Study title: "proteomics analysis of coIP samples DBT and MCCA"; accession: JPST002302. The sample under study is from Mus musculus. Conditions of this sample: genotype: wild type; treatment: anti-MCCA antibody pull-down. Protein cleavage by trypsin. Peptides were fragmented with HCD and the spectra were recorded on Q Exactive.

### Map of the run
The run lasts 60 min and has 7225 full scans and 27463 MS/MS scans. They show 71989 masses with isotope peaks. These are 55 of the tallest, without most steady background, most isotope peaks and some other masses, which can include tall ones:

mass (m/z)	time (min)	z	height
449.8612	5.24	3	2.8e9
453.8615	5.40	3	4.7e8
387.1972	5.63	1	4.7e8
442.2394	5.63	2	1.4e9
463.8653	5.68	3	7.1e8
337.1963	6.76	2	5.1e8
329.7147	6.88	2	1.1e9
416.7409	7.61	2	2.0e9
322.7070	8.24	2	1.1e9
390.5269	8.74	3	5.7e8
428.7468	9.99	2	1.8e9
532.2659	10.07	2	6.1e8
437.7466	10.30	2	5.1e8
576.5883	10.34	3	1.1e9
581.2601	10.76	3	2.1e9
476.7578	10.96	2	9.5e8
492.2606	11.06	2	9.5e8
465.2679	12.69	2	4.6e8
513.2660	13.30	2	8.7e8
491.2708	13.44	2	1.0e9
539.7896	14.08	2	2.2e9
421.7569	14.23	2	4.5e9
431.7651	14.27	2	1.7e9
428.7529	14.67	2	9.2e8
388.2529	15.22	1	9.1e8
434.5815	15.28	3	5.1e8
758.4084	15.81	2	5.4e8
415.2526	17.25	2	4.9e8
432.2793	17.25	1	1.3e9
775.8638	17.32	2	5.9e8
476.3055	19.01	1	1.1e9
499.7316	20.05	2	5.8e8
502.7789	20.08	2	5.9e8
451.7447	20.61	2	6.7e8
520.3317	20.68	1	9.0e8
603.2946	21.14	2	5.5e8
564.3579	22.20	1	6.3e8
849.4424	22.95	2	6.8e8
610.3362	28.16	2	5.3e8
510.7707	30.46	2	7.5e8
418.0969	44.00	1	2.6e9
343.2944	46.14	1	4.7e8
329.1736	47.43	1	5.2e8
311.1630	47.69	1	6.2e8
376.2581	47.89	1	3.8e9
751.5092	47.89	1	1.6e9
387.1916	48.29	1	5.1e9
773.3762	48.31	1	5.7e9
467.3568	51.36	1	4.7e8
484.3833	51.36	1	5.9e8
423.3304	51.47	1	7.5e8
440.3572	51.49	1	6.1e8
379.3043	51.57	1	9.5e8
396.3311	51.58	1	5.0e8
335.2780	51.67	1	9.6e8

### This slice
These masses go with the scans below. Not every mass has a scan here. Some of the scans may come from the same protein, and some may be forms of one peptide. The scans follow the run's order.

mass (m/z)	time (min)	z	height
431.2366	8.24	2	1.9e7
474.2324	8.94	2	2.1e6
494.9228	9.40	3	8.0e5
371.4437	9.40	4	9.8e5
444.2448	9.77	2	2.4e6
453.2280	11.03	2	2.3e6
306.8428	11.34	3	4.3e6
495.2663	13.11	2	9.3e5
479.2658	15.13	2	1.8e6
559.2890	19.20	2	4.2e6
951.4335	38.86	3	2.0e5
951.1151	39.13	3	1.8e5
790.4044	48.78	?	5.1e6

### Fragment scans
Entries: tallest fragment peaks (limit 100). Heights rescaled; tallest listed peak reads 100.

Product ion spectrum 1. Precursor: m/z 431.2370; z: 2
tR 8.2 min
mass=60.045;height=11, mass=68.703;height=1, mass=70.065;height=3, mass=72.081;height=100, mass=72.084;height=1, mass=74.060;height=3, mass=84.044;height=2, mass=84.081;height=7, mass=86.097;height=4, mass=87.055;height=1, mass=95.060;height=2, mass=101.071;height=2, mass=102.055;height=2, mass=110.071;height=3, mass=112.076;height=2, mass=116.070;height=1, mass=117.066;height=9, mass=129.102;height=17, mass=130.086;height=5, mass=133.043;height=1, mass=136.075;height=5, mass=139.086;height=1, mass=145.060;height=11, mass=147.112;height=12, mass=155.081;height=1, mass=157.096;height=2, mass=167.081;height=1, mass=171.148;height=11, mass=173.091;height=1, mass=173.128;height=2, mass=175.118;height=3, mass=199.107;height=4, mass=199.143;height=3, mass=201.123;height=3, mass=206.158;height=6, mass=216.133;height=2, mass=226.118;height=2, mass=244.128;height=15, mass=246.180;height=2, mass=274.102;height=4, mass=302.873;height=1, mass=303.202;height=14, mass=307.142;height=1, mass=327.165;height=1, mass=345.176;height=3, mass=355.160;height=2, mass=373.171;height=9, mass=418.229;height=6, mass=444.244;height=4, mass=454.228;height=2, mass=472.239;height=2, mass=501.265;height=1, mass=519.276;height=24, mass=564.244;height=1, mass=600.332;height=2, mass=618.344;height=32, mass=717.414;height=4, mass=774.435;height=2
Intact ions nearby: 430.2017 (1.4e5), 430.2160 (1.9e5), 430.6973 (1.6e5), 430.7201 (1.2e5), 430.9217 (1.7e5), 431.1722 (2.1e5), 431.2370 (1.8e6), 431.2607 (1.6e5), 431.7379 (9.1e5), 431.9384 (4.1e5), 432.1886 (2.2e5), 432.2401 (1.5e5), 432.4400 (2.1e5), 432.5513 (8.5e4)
Marked peaks:
- 60.05: a1
- 72.08: imm. V
- 74.06: imm. T
- 84.08: imm. K-NH3
- 117.07: a2
- 129.10: y1-H2O
- 130.09: y1-NH3
- 145.06: b2
- 147.11: y1
- 157.10: int(GV)
- 171.15: int(VV-CO)
- 173.13: int(VT-CO)
- 199.14: int(VV)
- 201.12: int(VT)
- 216.13: a3
- 226.12: b3-H2O
- 244.13: b3
- 246.18: y2
- 274.10: int(TDG)
- 303.20: y3
- 373.17: int(VTDG)
- 418.23: y4
- 444.24: b5
- 501.27: y5-H2O
- 519.28: y5
- 600.33: y6-H2O
- 618.34: y6
- 717.41: y7
- 774.44: y8
Proposed sequence: SGVVTDGVK, 99%
Source protein: Electron transfer flavoprotein subunit beta (Etfb, Q9DCW4)

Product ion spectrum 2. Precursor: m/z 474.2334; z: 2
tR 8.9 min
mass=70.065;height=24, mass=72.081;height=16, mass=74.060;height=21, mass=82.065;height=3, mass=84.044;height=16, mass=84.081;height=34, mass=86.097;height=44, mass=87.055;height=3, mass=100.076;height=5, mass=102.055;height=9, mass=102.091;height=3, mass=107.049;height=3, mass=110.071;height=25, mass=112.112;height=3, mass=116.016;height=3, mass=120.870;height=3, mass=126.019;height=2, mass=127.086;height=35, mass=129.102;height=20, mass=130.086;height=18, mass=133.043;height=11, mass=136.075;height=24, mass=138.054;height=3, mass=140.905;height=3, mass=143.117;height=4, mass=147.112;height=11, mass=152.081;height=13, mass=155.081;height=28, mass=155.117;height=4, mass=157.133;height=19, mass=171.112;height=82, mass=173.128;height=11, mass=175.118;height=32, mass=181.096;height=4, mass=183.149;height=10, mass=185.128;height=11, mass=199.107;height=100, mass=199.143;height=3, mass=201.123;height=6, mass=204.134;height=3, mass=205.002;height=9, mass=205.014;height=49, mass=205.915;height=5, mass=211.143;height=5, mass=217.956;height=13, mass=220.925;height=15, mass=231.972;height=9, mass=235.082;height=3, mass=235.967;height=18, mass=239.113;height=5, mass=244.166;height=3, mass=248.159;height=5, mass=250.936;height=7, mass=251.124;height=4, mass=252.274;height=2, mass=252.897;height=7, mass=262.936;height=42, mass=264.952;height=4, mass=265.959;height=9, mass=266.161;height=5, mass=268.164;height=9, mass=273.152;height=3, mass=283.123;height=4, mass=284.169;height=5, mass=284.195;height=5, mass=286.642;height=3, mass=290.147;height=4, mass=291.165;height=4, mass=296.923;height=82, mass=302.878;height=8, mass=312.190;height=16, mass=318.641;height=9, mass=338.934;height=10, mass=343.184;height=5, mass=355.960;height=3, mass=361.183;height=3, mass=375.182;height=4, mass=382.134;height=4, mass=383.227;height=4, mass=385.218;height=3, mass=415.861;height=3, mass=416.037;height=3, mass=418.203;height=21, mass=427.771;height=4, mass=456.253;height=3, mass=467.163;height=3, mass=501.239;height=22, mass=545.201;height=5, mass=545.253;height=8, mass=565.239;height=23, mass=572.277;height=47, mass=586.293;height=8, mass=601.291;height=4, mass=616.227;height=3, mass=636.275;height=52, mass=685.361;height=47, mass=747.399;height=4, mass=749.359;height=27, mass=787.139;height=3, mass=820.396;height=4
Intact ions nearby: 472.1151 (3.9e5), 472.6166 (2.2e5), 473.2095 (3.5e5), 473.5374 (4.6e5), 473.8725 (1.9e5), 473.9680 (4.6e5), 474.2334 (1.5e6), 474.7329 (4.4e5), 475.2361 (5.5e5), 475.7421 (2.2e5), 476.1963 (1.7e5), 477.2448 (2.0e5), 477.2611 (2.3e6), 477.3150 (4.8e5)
Marked peaks:
- 74.06: imm. T
- 86.10: imm. L/I
- 100.08: a1
- 171.11: a2
- 175.12: y1
- 181.10: b2-H2O
- 199.11: b2
- 251.12: y5-CH4SO++
- 283.12: y5++
- 284.20: a3
- 286.64: y6-CH4SO++
- 290.15: y2
- 312.19: b3
- 318.64: y6++
- 343.18: y7-CH4SO++
- 361.18: y3
- 375.18: y7++
- 383.23: b4
- 418.20: y4
- 501.24: y5-CH4SO
- 565.24: y5
- 572.28: y6-CH4SO
- 636.28: y6
- 685.36: y7-CH4SO
- 749.36: y7
- 820.40: y8
Proposed sequence: [+26.0157]-TALAM[+15.9949]GADR, 80%; something else, 20%
Source protein: Electron transfer flavoprotein subunit beta (Etfb, Q9DCW4), if the peptide is right

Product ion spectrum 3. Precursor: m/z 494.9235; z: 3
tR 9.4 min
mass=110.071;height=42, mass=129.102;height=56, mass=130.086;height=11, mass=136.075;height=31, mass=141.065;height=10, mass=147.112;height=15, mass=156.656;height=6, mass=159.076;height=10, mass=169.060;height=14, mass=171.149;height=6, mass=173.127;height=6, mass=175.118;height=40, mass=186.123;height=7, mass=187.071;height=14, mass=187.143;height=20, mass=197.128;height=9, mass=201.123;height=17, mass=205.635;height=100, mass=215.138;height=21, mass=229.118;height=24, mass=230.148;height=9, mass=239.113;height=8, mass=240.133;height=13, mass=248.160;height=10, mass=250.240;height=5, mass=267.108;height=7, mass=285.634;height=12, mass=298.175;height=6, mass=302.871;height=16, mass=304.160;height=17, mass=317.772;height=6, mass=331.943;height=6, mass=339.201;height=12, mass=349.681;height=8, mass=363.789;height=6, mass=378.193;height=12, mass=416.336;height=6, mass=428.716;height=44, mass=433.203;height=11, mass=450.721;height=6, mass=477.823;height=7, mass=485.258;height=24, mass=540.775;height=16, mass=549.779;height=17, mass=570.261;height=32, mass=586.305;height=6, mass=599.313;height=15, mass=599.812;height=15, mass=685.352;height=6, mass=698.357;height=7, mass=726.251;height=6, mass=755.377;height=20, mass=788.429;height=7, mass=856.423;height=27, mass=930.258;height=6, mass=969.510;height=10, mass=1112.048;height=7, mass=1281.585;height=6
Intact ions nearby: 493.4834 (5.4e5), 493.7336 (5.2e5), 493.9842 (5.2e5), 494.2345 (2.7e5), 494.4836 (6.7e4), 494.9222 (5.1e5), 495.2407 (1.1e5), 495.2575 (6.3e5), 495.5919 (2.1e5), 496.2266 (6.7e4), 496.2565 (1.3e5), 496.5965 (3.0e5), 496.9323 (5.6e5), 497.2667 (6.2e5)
Marked peaks:
- 110.07: imm. H
- 159.08: a2
- 169.06: b2-H2O
- 175.12: y1
- 186.12: int(GK)
- 187.07: b2
- 187.14: int(IT-CO)
- 197.13: int(IT-H2O)
- 201.12: int(VE-CO)
- 215.14: int(IT)
- 229.12: int(VE)
- 239.11: int(HE-CO)
- 267.11: int(HE)
- 285.63: y4++
- 304.16: y2
- 349.68: y5++
- 378.19: y6++
- 428.72: y7++
- 433.20: y3
- 485.26: y8++
- 540.78: y9-H2O++
- 549.78: y9++
- 570.26: y4
- 599.31: y10++
- 599.81: y10++ M+1
- 698.36: y5
- 755.38: y6
- 856.42: y7
- 969.51: y8
Proposed sequence: EGVVEITGKHEER, 99%
Source protein: Heat shock protein beta-1 (Hspb1, P14602)

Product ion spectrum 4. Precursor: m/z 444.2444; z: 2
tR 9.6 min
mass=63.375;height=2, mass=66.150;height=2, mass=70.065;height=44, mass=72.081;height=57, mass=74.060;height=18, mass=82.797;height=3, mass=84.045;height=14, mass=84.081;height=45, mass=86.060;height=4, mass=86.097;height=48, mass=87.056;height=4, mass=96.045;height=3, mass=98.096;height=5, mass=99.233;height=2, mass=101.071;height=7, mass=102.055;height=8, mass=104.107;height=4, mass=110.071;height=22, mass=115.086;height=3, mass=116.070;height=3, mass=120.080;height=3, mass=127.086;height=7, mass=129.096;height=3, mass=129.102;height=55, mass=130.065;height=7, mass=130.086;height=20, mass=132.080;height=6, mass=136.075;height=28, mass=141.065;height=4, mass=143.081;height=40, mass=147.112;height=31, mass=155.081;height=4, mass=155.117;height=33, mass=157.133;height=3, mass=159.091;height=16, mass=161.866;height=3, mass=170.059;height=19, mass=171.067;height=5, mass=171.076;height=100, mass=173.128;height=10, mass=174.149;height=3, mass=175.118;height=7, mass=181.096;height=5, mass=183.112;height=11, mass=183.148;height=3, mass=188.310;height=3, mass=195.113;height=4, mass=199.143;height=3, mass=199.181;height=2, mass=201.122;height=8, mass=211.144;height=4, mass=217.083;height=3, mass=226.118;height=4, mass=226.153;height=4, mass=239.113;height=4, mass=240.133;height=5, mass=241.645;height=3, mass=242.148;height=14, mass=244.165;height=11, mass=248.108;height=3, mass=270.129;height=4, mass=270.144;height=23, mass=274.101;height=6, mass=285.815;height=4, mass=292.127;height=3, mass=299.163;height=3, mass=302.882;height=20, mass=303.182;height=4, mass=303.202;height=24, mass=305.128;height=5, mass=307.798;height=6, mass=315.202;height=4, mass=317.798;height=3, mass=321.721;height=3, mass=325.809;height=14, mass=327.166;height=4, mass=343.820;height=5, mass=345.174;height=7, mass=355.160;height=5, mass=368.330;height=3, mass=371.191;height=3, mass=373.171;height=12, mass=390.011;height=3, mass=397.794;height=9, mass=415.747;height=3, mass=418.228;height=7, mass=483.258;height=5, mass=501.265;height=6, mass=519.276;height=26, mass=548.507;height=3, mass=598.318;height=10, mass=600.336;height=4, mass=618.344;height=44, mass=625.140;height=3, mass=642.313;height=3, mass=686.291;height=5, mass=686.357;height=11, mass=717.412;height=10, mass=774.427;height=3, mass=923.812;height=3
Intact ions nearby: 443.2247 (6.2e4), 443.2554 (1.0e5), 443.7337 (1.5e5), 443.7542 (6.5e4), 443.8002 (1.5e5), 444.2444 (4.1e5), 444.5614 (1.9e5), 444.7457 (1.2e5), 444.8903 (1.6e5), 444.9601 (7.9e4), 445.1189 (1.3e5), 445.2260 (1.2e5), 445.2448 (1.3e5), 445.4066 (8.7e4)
Relative to scan 1, this peptide measures about 26.01 Da heavier. The peaks in common include scan 1's y1, y3, y4, y5, y6, y7 and y8. Shifted by that mass: scan 1's b2 to 171.08, b3 to 270.14.
Marked peaks:
- 72.08: imm. V
- 74.06: imm. T
- 84.08: imm. K-NH3
- 86.06: a1
- 129.10: y1-H2O
- 130.09: y1-NH3
- 143.08: a2
- 147.11: y1
- 171.08: b2
- 242.15: a3
- 270.14: b3
- 274.10: int(TDG)
- 303.20: y3
- 373.17: int(VTDG)
- 418.23: y4
- 501.27: y5-H2O
- 519.28: y5
- 600.34: y6-H2O
- 618.34: y6
- 642.31: b7
- 717.41: y7
- 774.43: y8
Proposed sequence: [+26.0157]-SGVVTDGVK, 80%; something else, 20%
Source protein: Electron transfer flavoprotein subunit beta (Etfb, Q9DCW4), if the peptide is right

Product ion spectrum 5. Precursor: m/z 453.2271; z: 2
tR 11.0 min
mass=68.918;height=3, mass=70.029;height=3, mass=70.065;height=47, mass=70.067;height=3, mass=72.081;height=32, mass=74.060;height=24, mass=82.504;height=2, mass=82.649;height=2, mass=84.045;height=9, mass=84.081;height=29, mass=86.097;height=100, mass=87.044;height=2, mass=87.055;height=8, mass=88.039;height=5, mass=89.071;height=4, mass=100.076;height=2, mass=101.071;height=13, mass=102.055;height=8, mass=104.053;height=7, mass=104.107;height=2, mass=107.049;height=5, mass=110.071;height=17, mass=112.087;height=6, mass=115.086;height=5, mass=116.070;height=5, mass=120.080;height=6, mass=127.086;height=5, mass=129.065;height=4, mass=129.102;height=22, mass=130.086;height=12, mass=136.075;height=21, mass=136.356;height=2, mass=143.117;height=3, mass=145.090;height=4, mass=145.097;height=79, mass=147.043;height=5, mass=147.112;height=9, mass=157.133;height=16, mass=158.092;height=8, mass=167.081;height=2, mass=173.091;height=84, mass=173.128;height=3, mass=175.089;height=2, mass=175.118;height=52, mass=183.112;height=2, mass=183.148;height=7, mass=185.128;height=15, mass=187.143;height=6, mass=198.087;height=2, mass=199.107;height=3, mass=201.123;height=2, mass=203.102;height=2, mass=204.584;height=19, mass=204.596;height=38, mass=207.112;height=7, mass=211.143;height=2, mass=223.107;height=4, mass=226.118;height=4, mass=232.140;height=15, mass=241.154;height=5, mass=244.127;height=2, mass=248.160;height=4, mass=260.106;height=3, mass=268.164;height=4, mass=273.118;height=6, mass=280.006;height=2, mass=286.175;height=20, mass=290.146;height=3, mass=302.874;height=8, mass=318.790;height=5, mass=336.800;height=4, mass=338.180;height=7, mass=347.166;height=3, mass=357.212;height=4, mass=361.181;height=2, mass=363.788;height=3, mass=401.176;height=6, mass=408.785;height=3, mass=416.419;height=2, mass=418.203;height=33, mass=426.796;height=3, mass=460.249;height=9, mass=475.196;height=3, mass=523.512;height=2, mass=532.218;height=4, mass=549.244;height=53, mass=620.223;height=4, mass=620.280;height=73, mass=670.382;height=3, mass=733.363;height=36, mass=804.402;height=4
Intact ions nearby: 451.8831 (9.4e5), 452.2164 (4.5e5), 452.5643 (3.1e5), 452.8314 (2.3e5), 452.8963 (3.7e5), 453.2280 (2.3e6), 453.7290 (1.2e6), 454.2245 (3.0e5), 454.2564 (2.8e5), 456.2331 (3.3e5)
Marked peaks:
- 74.06: a1
- 86.10: imm. L/I
- 88.04: imm. D
- 101.07: int(GA-CO)
- 104.05: imm. M
- 112.09: imm. R-NH3
- 129.07: int(GA)
- 145.10: a2
- 157.13: int(AL-CO)
- 158.09: y1-NH3
- 173.09: b2
- 175.12: y1
- 185.13: int(AL)
- 260.11: int(AMG)
- 268.16: b3-H2O
- 273.12: y2-NH3
- 286.18: b3
- 290.15: y2
- 357.21: b4
- 361.18: y3
- 401.18: y4-NH3
- 418.20: y4
- 532.22: y5-NH3
- 549.24: y5
- 620.28: y6
- 733.36: y7
- 804.40: y8
Proposed sequence: TALAMGADR, 99%
Source protein: Electron transfer flavoprotein subunit beta (Etfb, Q9DCW4)

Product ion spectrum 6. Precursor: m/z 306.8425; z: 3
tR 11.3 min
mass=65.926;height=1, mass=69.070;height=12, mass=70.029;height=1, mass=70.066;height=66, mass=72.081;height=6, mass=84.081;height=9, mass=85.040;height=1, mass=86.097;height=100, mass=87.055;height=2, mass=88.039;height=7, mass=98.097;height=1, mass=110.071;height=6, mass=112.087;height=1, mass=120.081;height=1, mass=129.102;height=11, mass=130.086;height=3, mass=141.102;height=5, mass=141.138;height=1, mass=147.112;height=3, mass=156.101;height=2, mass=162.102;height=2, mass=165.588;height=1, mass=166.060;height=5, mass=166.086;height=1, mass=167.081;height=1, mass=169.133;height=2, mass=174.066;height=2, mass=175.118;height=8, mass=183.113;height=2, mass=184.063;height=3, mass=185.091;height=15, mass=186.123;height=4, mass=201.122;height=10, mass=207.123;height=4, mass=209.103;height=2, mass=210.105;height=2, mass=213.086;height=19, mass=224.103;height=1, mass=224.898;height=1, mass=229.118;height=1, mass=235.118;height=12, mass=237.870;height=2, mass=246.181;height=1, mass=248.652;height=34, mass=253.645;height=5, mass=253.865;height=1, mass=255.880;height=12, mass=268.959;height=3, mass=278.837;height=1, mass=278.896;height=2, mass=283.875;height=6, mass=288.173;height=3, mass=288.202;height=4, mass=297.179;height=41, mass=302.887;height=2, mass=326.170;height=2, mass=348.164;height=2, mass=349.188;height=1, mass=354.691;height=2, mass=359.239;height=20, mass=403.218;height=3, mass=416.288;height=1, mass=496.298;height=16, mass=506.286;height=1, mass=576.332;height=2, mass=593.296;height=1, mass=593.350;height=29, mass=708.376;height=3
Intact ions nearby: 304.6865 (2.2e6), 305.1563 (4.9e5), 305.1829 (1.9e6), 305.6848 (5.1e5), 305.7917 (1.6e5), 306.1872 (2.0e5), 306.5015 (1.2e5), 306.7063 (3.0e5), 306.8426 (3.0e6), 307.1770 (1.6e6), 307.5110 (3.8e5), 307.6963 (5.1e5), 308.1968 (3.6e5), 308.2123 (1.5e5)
Marked peaks:
- 70.07: imm. P
- 86.10: imm. L/I
- 88.04: imm. D
- 110.07: imm. H
- 112.09: imm. R-NH3
- 175.12: y1
- 185.09: int(PD-CO)
- 207.12: int(PH-CO)
- 209.10: int(HA)
- 213.09: int(PD)
- 235.12: int(PH)
- 248.65: y4++
- 288.20: y2
- 297.18: y5++
- 326.17: b3
- 354.69: y6++
- 359.24: y3
- 403.22: y7++
- 496.30: y4
- 593.35: y5
- 708.38: y6
Proposed sequence: IPDPHALR, 99%
Source protein: Oxaloacetate tautomerase FAHD1, mitochondrial (Fahd1, Q8R0F8)

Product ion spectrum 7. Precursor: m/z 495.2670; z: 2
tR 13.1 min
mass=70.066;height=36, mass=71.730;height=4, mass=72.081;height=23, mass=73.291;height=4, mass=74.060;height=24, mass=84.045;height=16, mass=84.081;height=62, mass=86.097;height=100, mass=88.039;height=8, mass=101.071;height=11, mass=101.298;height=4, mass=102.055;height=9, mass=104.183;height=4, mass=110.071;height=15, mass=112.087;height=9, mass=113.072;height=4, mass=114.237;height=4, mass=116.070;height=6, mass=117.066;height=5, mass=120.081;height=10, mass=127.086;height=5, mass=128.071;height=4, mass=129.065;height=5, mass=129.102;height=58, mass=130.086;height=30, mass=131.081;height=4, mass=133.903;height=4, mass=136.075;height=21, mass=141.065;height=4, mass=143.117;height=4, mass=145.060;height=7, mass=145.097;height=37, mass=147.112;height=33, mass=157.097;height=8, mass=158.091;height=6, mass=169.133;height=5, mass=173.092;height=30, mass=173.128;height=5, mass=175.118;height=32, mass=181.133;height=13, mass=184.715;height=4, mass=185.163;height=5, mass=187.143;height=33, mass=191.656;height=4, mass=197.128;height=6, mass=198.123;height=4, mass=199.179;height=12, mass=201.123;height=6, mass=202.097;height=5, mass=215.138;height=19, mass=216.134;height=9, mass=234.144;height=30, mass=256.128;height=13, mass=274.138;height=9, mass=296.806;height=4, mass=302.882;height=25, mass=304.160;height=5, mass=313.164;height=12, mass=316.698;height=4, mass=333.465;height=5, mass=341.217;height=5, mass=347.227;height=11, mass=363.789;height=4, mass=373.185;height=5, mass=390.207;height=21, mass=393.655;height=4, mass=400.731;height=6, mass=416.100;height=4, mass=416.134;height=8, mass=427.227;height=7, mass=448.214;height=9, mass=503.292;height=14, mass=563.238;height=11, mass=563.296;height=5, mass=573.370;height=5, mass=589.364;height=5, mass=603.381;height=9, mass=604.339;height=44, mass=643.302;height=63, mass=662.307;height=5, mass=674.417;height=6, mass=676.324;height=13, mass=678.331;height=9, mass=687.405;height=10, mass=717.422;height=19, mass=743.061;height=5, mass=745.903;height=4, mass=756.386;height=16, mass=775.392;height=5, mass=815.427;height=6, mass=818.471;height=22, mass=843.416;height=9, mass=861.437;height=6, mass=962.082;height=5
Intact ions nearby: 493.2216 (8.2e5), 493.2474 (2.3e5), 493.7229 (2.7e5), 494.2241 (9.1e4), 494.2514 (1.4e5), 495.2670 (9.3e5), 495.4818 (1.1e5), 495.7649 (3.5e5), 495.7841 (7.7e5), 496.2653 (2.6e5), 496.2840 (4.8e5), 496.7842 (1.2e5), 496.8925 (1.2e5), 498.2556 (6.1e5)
Marked peaks:
- 74.06: imm. T
- 84.08: imm. K-NH3
- 86.10: imm. L/I
- 88.04: imm. D
- 112.09: imm. R-NH3
- 129.10: y1-H2O
- 130.09: y1-NH3
- 147.11: y1
- 216.13: y2-H2O
- 234.14: y2
- 256.13: b4-NH3++
- 347.23: y3
- 427.23: b3
- 563.30: y5
- 643.30: b5
- 678.33: y6
- 756.39: b6
- 815.43: a7
- 843.42: b7
Proposed sequence: [+42.0106]-RIDTDLSK, 80%; something else, 20%
Source protein: Succinate dehydrogenase [ubiquinone] iron-sulfur subunit, mitochondrial (Sdhb, Q9CQA3), if the peptide is right

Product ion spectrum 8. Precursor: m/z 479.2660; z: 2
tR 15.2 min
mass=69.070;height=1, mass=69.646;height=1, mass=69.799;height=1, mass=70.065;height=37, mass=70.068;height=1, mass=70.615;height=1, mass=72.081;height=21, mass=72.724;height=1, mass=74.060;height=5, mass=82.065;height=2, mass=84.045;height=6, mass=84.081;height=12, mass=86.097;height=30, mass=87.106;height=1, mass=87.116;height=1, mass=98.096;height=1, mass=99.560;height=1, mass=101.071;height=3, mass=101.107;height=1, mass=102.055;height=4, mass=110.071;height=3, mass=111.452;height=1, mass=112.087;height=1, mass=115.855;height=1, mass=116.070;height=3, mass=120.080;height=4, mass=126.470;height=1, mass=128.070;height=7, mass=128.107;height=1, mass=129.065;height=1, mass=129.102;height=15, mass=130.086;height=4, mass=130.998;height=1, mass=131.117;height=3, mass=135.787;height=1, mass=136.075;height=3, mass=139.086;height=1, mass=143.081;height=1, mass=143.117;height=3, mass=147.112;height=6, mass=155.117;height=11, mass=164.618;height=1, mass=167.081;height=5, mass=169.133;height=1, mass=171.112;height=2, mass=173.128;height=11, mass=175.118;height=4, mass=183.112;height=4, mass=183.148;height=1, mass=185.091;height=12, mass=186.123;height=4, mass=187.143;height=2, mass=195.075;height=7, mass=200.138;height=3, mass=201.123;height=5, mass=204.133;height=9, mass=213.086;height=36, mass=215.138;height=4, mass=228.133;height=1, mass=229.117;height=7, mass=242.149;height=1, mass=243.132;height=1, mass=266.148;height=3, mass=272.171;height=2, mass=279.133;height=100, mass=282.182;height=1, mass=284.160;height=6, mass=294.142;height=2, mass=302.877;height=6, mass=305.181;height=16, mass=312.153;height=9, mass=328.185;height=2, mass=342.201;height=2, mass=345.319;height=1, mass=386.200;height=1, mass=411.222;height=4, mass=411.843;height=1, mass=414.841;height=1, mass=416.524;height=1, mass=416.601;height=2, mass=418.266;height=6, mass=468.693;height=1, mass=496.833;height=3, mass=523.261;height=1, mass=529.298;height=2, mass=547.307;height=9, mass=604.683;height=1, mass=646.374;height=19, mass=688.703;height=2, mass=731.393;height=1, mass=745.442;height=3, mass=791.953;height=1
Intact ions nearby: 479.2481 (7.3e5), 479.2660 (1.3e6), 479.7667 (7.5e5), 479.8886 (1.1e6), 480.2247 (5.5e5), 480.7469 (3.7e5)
Marked peaks:
- 72.08: imm. V
- 74.06: imm. T
- 84.05: imm. E-H2O
- 84.08: imm. K-NH3
- 86.10: imm. L/I
- 101.11: imm. K
- 102.06: imm. E
- 128.07: a1
- 129.10: y1-H2O
- 130.09: y1-NH3
- 147.11: y1
- 185.09: a2
- 186.12: y2-H2O
- 195.08: b2-H2O
- 201.12: y4-NH3++
- 204.13: y2
- 213.09: b2
- 284.16: a3
- 294.14: b3-H2O
- 305.18: y3
- 312.15: b3
- 328.19: int(VVE)
- 342.20: int(VEI)
- 411.22: b4
- 418.27: y4
- 529.30: y5-H2O
- 547.31: y5
- 646.37: y6
- 745.44: y7
Proposed sequence: [+26.0157]-EGVVEITGK, 85%; something else, 15%
Source protein: Heat shock protein beta-1 (Hspb1, P14602)

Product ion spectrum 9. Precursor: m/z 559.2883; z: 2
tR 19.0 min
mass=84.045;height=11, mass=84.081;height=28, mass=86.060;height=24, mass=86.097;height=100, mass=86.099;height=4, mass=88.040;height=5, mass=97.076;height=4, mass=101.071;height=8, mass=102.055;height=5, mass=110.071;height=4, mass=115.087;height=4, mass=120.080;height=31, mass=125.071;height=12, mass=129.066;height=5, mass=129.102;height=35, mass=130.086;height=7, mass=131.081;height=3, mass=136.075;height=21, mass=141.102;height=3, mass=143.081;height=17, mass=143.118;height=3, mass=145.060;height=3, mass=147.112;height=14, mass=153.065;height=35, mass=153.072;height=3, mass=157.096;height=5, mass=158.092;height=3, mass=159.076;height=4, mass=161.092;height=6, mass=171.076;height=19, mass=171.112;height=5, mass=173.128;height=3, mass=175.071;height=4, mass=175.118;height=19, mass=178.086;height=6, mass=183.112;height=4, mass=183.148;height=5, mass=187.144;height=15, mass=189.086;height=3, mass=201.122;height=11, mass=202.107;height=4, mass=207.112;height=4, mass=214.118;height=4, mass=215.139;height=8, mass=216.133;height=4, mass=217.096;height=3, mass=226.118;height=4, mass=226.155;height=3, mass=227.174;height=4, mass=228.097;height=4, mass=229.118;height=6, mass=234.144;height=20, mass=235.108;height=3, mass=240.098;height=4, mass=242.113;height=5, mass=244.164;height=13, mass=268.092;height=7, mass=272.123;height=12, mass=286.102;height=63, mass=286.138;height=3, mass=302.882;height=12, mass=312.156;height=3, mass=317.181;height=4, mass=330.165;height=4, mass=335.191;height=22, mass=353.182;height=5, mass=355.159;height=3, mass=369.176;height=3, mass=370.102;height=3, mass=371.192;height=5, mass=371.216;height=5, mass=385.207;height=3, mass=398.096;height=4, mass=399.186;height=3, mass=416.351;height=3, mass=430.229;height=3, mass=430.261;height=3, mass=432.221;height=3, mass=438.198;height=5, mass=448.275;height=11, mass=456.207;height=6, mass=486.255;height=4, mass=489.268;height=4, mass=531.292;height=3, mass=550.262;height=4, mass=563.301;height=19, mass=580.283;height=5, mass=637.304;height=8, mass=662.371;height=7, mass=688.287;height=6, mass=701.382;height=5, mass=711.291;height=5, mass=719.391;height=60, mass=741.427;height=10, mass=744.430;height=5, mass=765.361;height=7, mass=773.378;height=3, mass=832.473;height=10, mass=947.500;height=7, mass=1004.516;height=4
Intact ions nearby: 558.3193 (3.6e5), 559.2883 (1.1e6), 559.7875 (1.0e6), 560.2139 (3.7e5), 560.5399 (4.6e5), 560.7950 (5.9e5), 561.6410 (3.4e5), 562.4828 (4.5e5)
Marked peaks:
- 84.08: imm. K-NH3
- 86.06: a1
- 86.10: imm. L/I
- 88.04: imm. D
- 129.10: y1-H2O
- 130.09: y1-NH3
- 143.08: a2
- 143.12: int(LG-CO)
- 147.11: y1
- 153.07: b2-H2O
- 157.10: int(GV)
- 161.09: int(TS-CO)
- 171.08: b2
- 171.11: int(LG)
- 187.14: int(LT-CO)
- 189.09: int(TS)
- 201.12: int(DL-CO)
- 215.14: int(LT)
- 216.13: y2-H2O
- 229.12: int(DL)
- 234.14: y2
- 268.09: b3-H2O
- 272.12: int(GVD)
- 286.10: b3
- 286.14: int(GDL)
- 312.16: int(DLT-H2O)
- 317.18: y3-H2O
- 330.17: int(DLT)
- 335.19: y3
- 371.19: a4
- 385.21: int(DLGV)
- 399.19: b4
- 430.26: y4-H2O
- 438.20: b5-H2O
- 448.28: y4
- 456.21: b5
- 563.30: y5
- 662.37: y6
- 701.38: y7-H2O
- 719.39: y7
- 832.47: y8
- 947.50: y9
- 1004.52: y10
Proposed sequence: [+42.0106]-AGDLGVDLTSK, 85%; something else, 15%
Source protein: Electron transfer flavoprotein subunit beta (Etfb, Q9DCW4)

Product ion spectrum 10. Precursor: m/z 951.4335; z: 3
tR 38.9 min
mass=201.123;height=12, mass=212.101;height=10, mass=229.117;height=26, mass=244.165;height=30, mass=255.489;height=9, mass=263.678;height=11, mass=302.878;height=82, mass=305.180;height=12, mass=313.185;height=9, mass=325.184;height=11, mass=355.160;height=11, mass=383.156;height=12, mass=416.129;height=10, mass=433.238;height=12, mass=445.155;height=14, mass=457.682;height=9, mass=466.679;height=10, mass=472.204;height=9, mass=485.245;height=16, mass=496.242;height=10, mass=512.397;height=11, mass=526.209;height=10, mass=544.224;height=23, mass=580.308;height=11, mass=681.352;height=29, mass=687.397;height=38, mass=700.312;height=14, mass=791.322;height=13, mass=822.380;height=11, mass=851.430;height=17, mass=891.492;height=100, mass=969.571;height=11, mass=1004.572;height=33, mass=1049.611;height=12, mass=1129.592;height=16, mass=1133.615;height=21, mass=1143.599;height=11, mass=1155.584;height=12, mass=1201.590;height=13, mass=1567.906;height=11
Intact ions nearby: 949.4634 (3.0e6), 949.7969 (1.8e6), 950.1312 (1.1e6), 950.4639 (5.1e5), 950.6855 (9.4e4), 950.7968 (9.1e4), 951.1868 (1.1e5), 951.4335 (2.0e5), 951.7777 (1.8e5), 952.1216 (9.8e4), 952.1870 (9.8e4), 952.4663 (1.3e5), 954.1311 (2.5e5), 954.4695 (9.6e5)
Marked peaks:
- 305.18: y3
- 433.24: y5
- 580.31: y6
- 681.35: y7
- 891.49: y9
Proposed sequence: AEDLALYYC[+57.0215]QQYYN[+0.9840]YPLTFGAGTK at M+2, 30%; AEDLALYYC[+57.0215]QQ[+0.9840]YYNYPLTFGAGTK at M+2, 15%; AEDLALYYC[+57.0215]Q[+0.9840]QYYNYPLTFGAGTK at M+2, 10%; something else, 45%
Source protein: ENSMUSG00000076577 protein (Igkv8-30, Q52L64), if the peptide is right

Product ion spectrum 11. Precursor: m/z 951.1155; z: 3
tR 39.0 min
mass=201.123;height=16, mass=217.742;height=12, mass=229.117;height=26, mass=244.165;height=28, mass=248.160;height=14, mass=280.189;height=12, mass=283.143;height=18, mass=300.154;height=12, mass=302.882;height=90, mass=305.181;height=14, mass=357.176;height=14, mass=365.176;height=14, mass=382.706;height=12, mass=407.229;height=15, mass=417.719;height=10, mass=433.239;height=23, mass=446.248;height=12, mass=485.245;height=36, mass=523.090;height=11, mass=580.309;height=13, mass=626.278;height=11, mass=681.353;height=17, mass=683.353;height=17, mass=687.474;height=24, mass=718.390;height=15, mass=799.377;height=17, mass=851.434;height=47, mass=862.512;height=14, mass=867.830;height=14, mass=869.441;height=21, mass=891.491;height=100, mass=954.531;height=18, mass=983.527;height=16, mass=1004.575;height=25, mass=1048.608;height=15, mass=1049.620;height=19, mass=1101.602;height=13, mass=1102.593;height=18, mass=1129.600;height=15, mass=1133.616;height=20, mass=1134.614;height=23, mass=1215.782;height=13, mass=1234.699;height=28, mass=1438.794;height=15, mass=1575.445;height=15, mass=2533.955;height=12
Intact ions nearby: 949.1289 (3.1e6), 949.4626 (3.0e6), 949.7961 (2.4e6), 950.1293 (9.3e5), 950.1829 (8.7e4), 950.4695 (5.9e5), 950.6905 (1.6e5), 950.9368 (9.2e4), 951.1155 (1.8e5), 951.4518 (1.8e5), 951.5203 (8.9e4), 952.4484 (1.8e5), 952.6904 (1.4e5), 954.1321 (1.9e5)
Marked peaks:
- 248.16: y2
- 305.18: y3
- 433.24: y5
- 446.25: y9++
- 580.31: y6
- 681.35: y7
- 891.49: y9
Proposed sequence: AEDLALYYC[+57.0215]QQYYNYPLTFGAGTK at M+2, 85%; something else, 15%
Source protein: ENSMUSG00000076577 protein (Igkv8-30, Q52L64)

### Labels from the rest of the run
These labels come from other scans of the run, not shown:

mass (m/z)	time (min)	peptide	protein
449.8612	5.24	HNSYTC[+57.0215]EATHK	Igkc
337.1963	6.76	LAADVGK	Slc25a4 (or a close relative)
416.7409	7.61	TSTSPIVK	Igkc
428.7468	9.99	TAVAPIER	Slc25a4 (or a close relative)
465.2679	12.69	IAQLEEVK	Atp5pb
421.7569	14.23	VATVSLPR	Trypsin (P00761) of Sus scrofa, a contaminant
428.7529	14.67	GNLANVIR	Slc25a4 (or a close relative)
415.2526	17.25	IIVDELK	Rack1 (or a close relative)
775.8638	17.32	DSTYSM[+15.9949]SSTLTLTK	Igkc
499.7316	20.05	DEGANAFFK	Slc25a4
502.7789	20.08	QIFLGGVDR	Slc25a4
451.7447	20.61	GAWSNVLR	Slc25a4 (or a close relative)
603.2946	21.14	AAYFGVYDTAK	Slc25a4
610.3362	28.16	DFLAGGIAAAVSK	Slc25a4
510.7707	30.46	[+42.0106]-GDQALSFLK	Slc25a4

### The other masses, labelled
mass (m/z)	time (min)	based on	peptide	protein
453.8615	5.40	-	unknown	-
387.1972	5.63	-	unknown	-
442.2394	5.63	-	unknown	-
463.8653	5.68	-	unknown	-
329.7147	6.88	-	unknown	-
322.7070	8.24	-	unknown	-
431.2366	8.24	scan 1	SGVVTDGVK	Etfb
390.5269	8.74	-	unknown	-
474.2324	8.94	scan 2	[+26.0157]-TALAM[+15.9949]GADR (uncertain)	Etfb, if the peptide is right
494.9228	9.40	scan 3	EGVVEITGKHEER	Hspb1
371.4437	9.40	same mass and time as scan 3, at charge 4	EGVVEITGKHEER	Hspb1
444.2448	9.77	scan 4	[+26.0157]-SGVVTDGVK (uncertain)	Etfb, if the peptide is right
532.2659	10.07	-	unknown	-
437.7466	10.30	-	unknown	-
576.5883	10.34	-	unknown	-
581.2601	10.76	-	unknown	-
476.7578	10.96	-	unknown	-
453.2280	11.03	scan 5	TALAMGADR	Etfb
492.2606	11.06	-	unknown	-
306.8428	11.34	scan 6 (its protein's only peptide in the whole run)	IPDPHALR	Fahd1 (rests on one peptide)
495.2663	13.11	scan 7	[+42.0106]-RIDTDLSK (uncertain)	Sdhb, if the peptide is right
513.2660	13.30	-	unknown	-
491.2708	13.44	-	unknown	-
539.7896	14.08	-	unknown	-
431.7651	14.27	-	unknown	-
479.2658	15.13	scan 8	[+26.0157]-EGVVEITGK	Hspb1
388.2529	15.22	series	likely an ethoxylated polymer, in a series with steps of C2H4O	-
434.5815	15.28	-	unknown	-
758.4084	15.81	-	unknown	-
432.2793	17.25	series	likely an ethoxylated polymer, in a series with steps of C2H4O	-
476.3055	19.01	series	likely an ethoxylated polymer, in a series with steps of C2H4O	-
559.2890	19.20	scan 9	[+42.0106]-AGDLGVDLTSK	Etfb
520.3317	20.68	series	likely an ethoxylated polymer, in a series with steps of C2H4O	-
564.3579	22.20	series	likely an ethoxylated polymer, in a series with steps of C2H4O	-
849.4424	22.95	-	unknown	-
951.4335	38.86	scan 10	AEDLALYYC[+57.0215]QQYYN[+0.9840]YPLTFGAGTK at M+2 (only a guess)	Igkv8-30, if the peptide is right
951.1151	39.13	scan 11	AEDLALYYC[+57.0215]QQYYNYPLTFGAGTK at M+2	Igkv8-30
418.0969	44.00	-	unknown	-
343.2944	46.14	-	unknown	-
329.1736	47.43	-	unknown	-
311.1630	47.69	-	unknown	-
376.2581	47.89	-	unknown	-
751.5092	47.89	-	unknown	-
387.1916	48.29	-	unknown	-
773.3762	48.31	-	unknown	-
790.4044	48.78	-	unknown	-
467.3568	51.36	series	likely an ethoxylated polymer, in a series with steps of C2H4O	-
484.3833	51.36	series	likely an ethoxylated polymer, in a series with steps of C2H4O	-
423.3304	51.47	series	likely an ethoxylated polymer, in a series with steps of C2H4O	-
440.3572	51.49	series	likely an ethoxylated polymer, in a series with steps of C2H4O	-
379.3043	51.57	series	likely an ethoxylated polymer, in a series with steps of C2H4O	-
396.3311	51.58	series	likely an ethoxylated polymer, in a series with steps of C2H4O	-
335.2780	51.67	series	likely an ethoxylated polymer, in a series with steps of C2H4O	-

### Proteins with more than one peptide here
- Scans 1, 5 and 9: 3 peptides of Electron transfer flavoprotein subunit beta (Etfb, Q9DCW4). These scans cover residues 27-35, 77-85 and 211-221 of its 255 residues. Scans 2 and 4 may belong here too.
- Scans 3 and 8: 2 peptides of Heat shock protein beta-1 (Hspb1, P14602). These scans cover residues 119-131 of its 209 residues.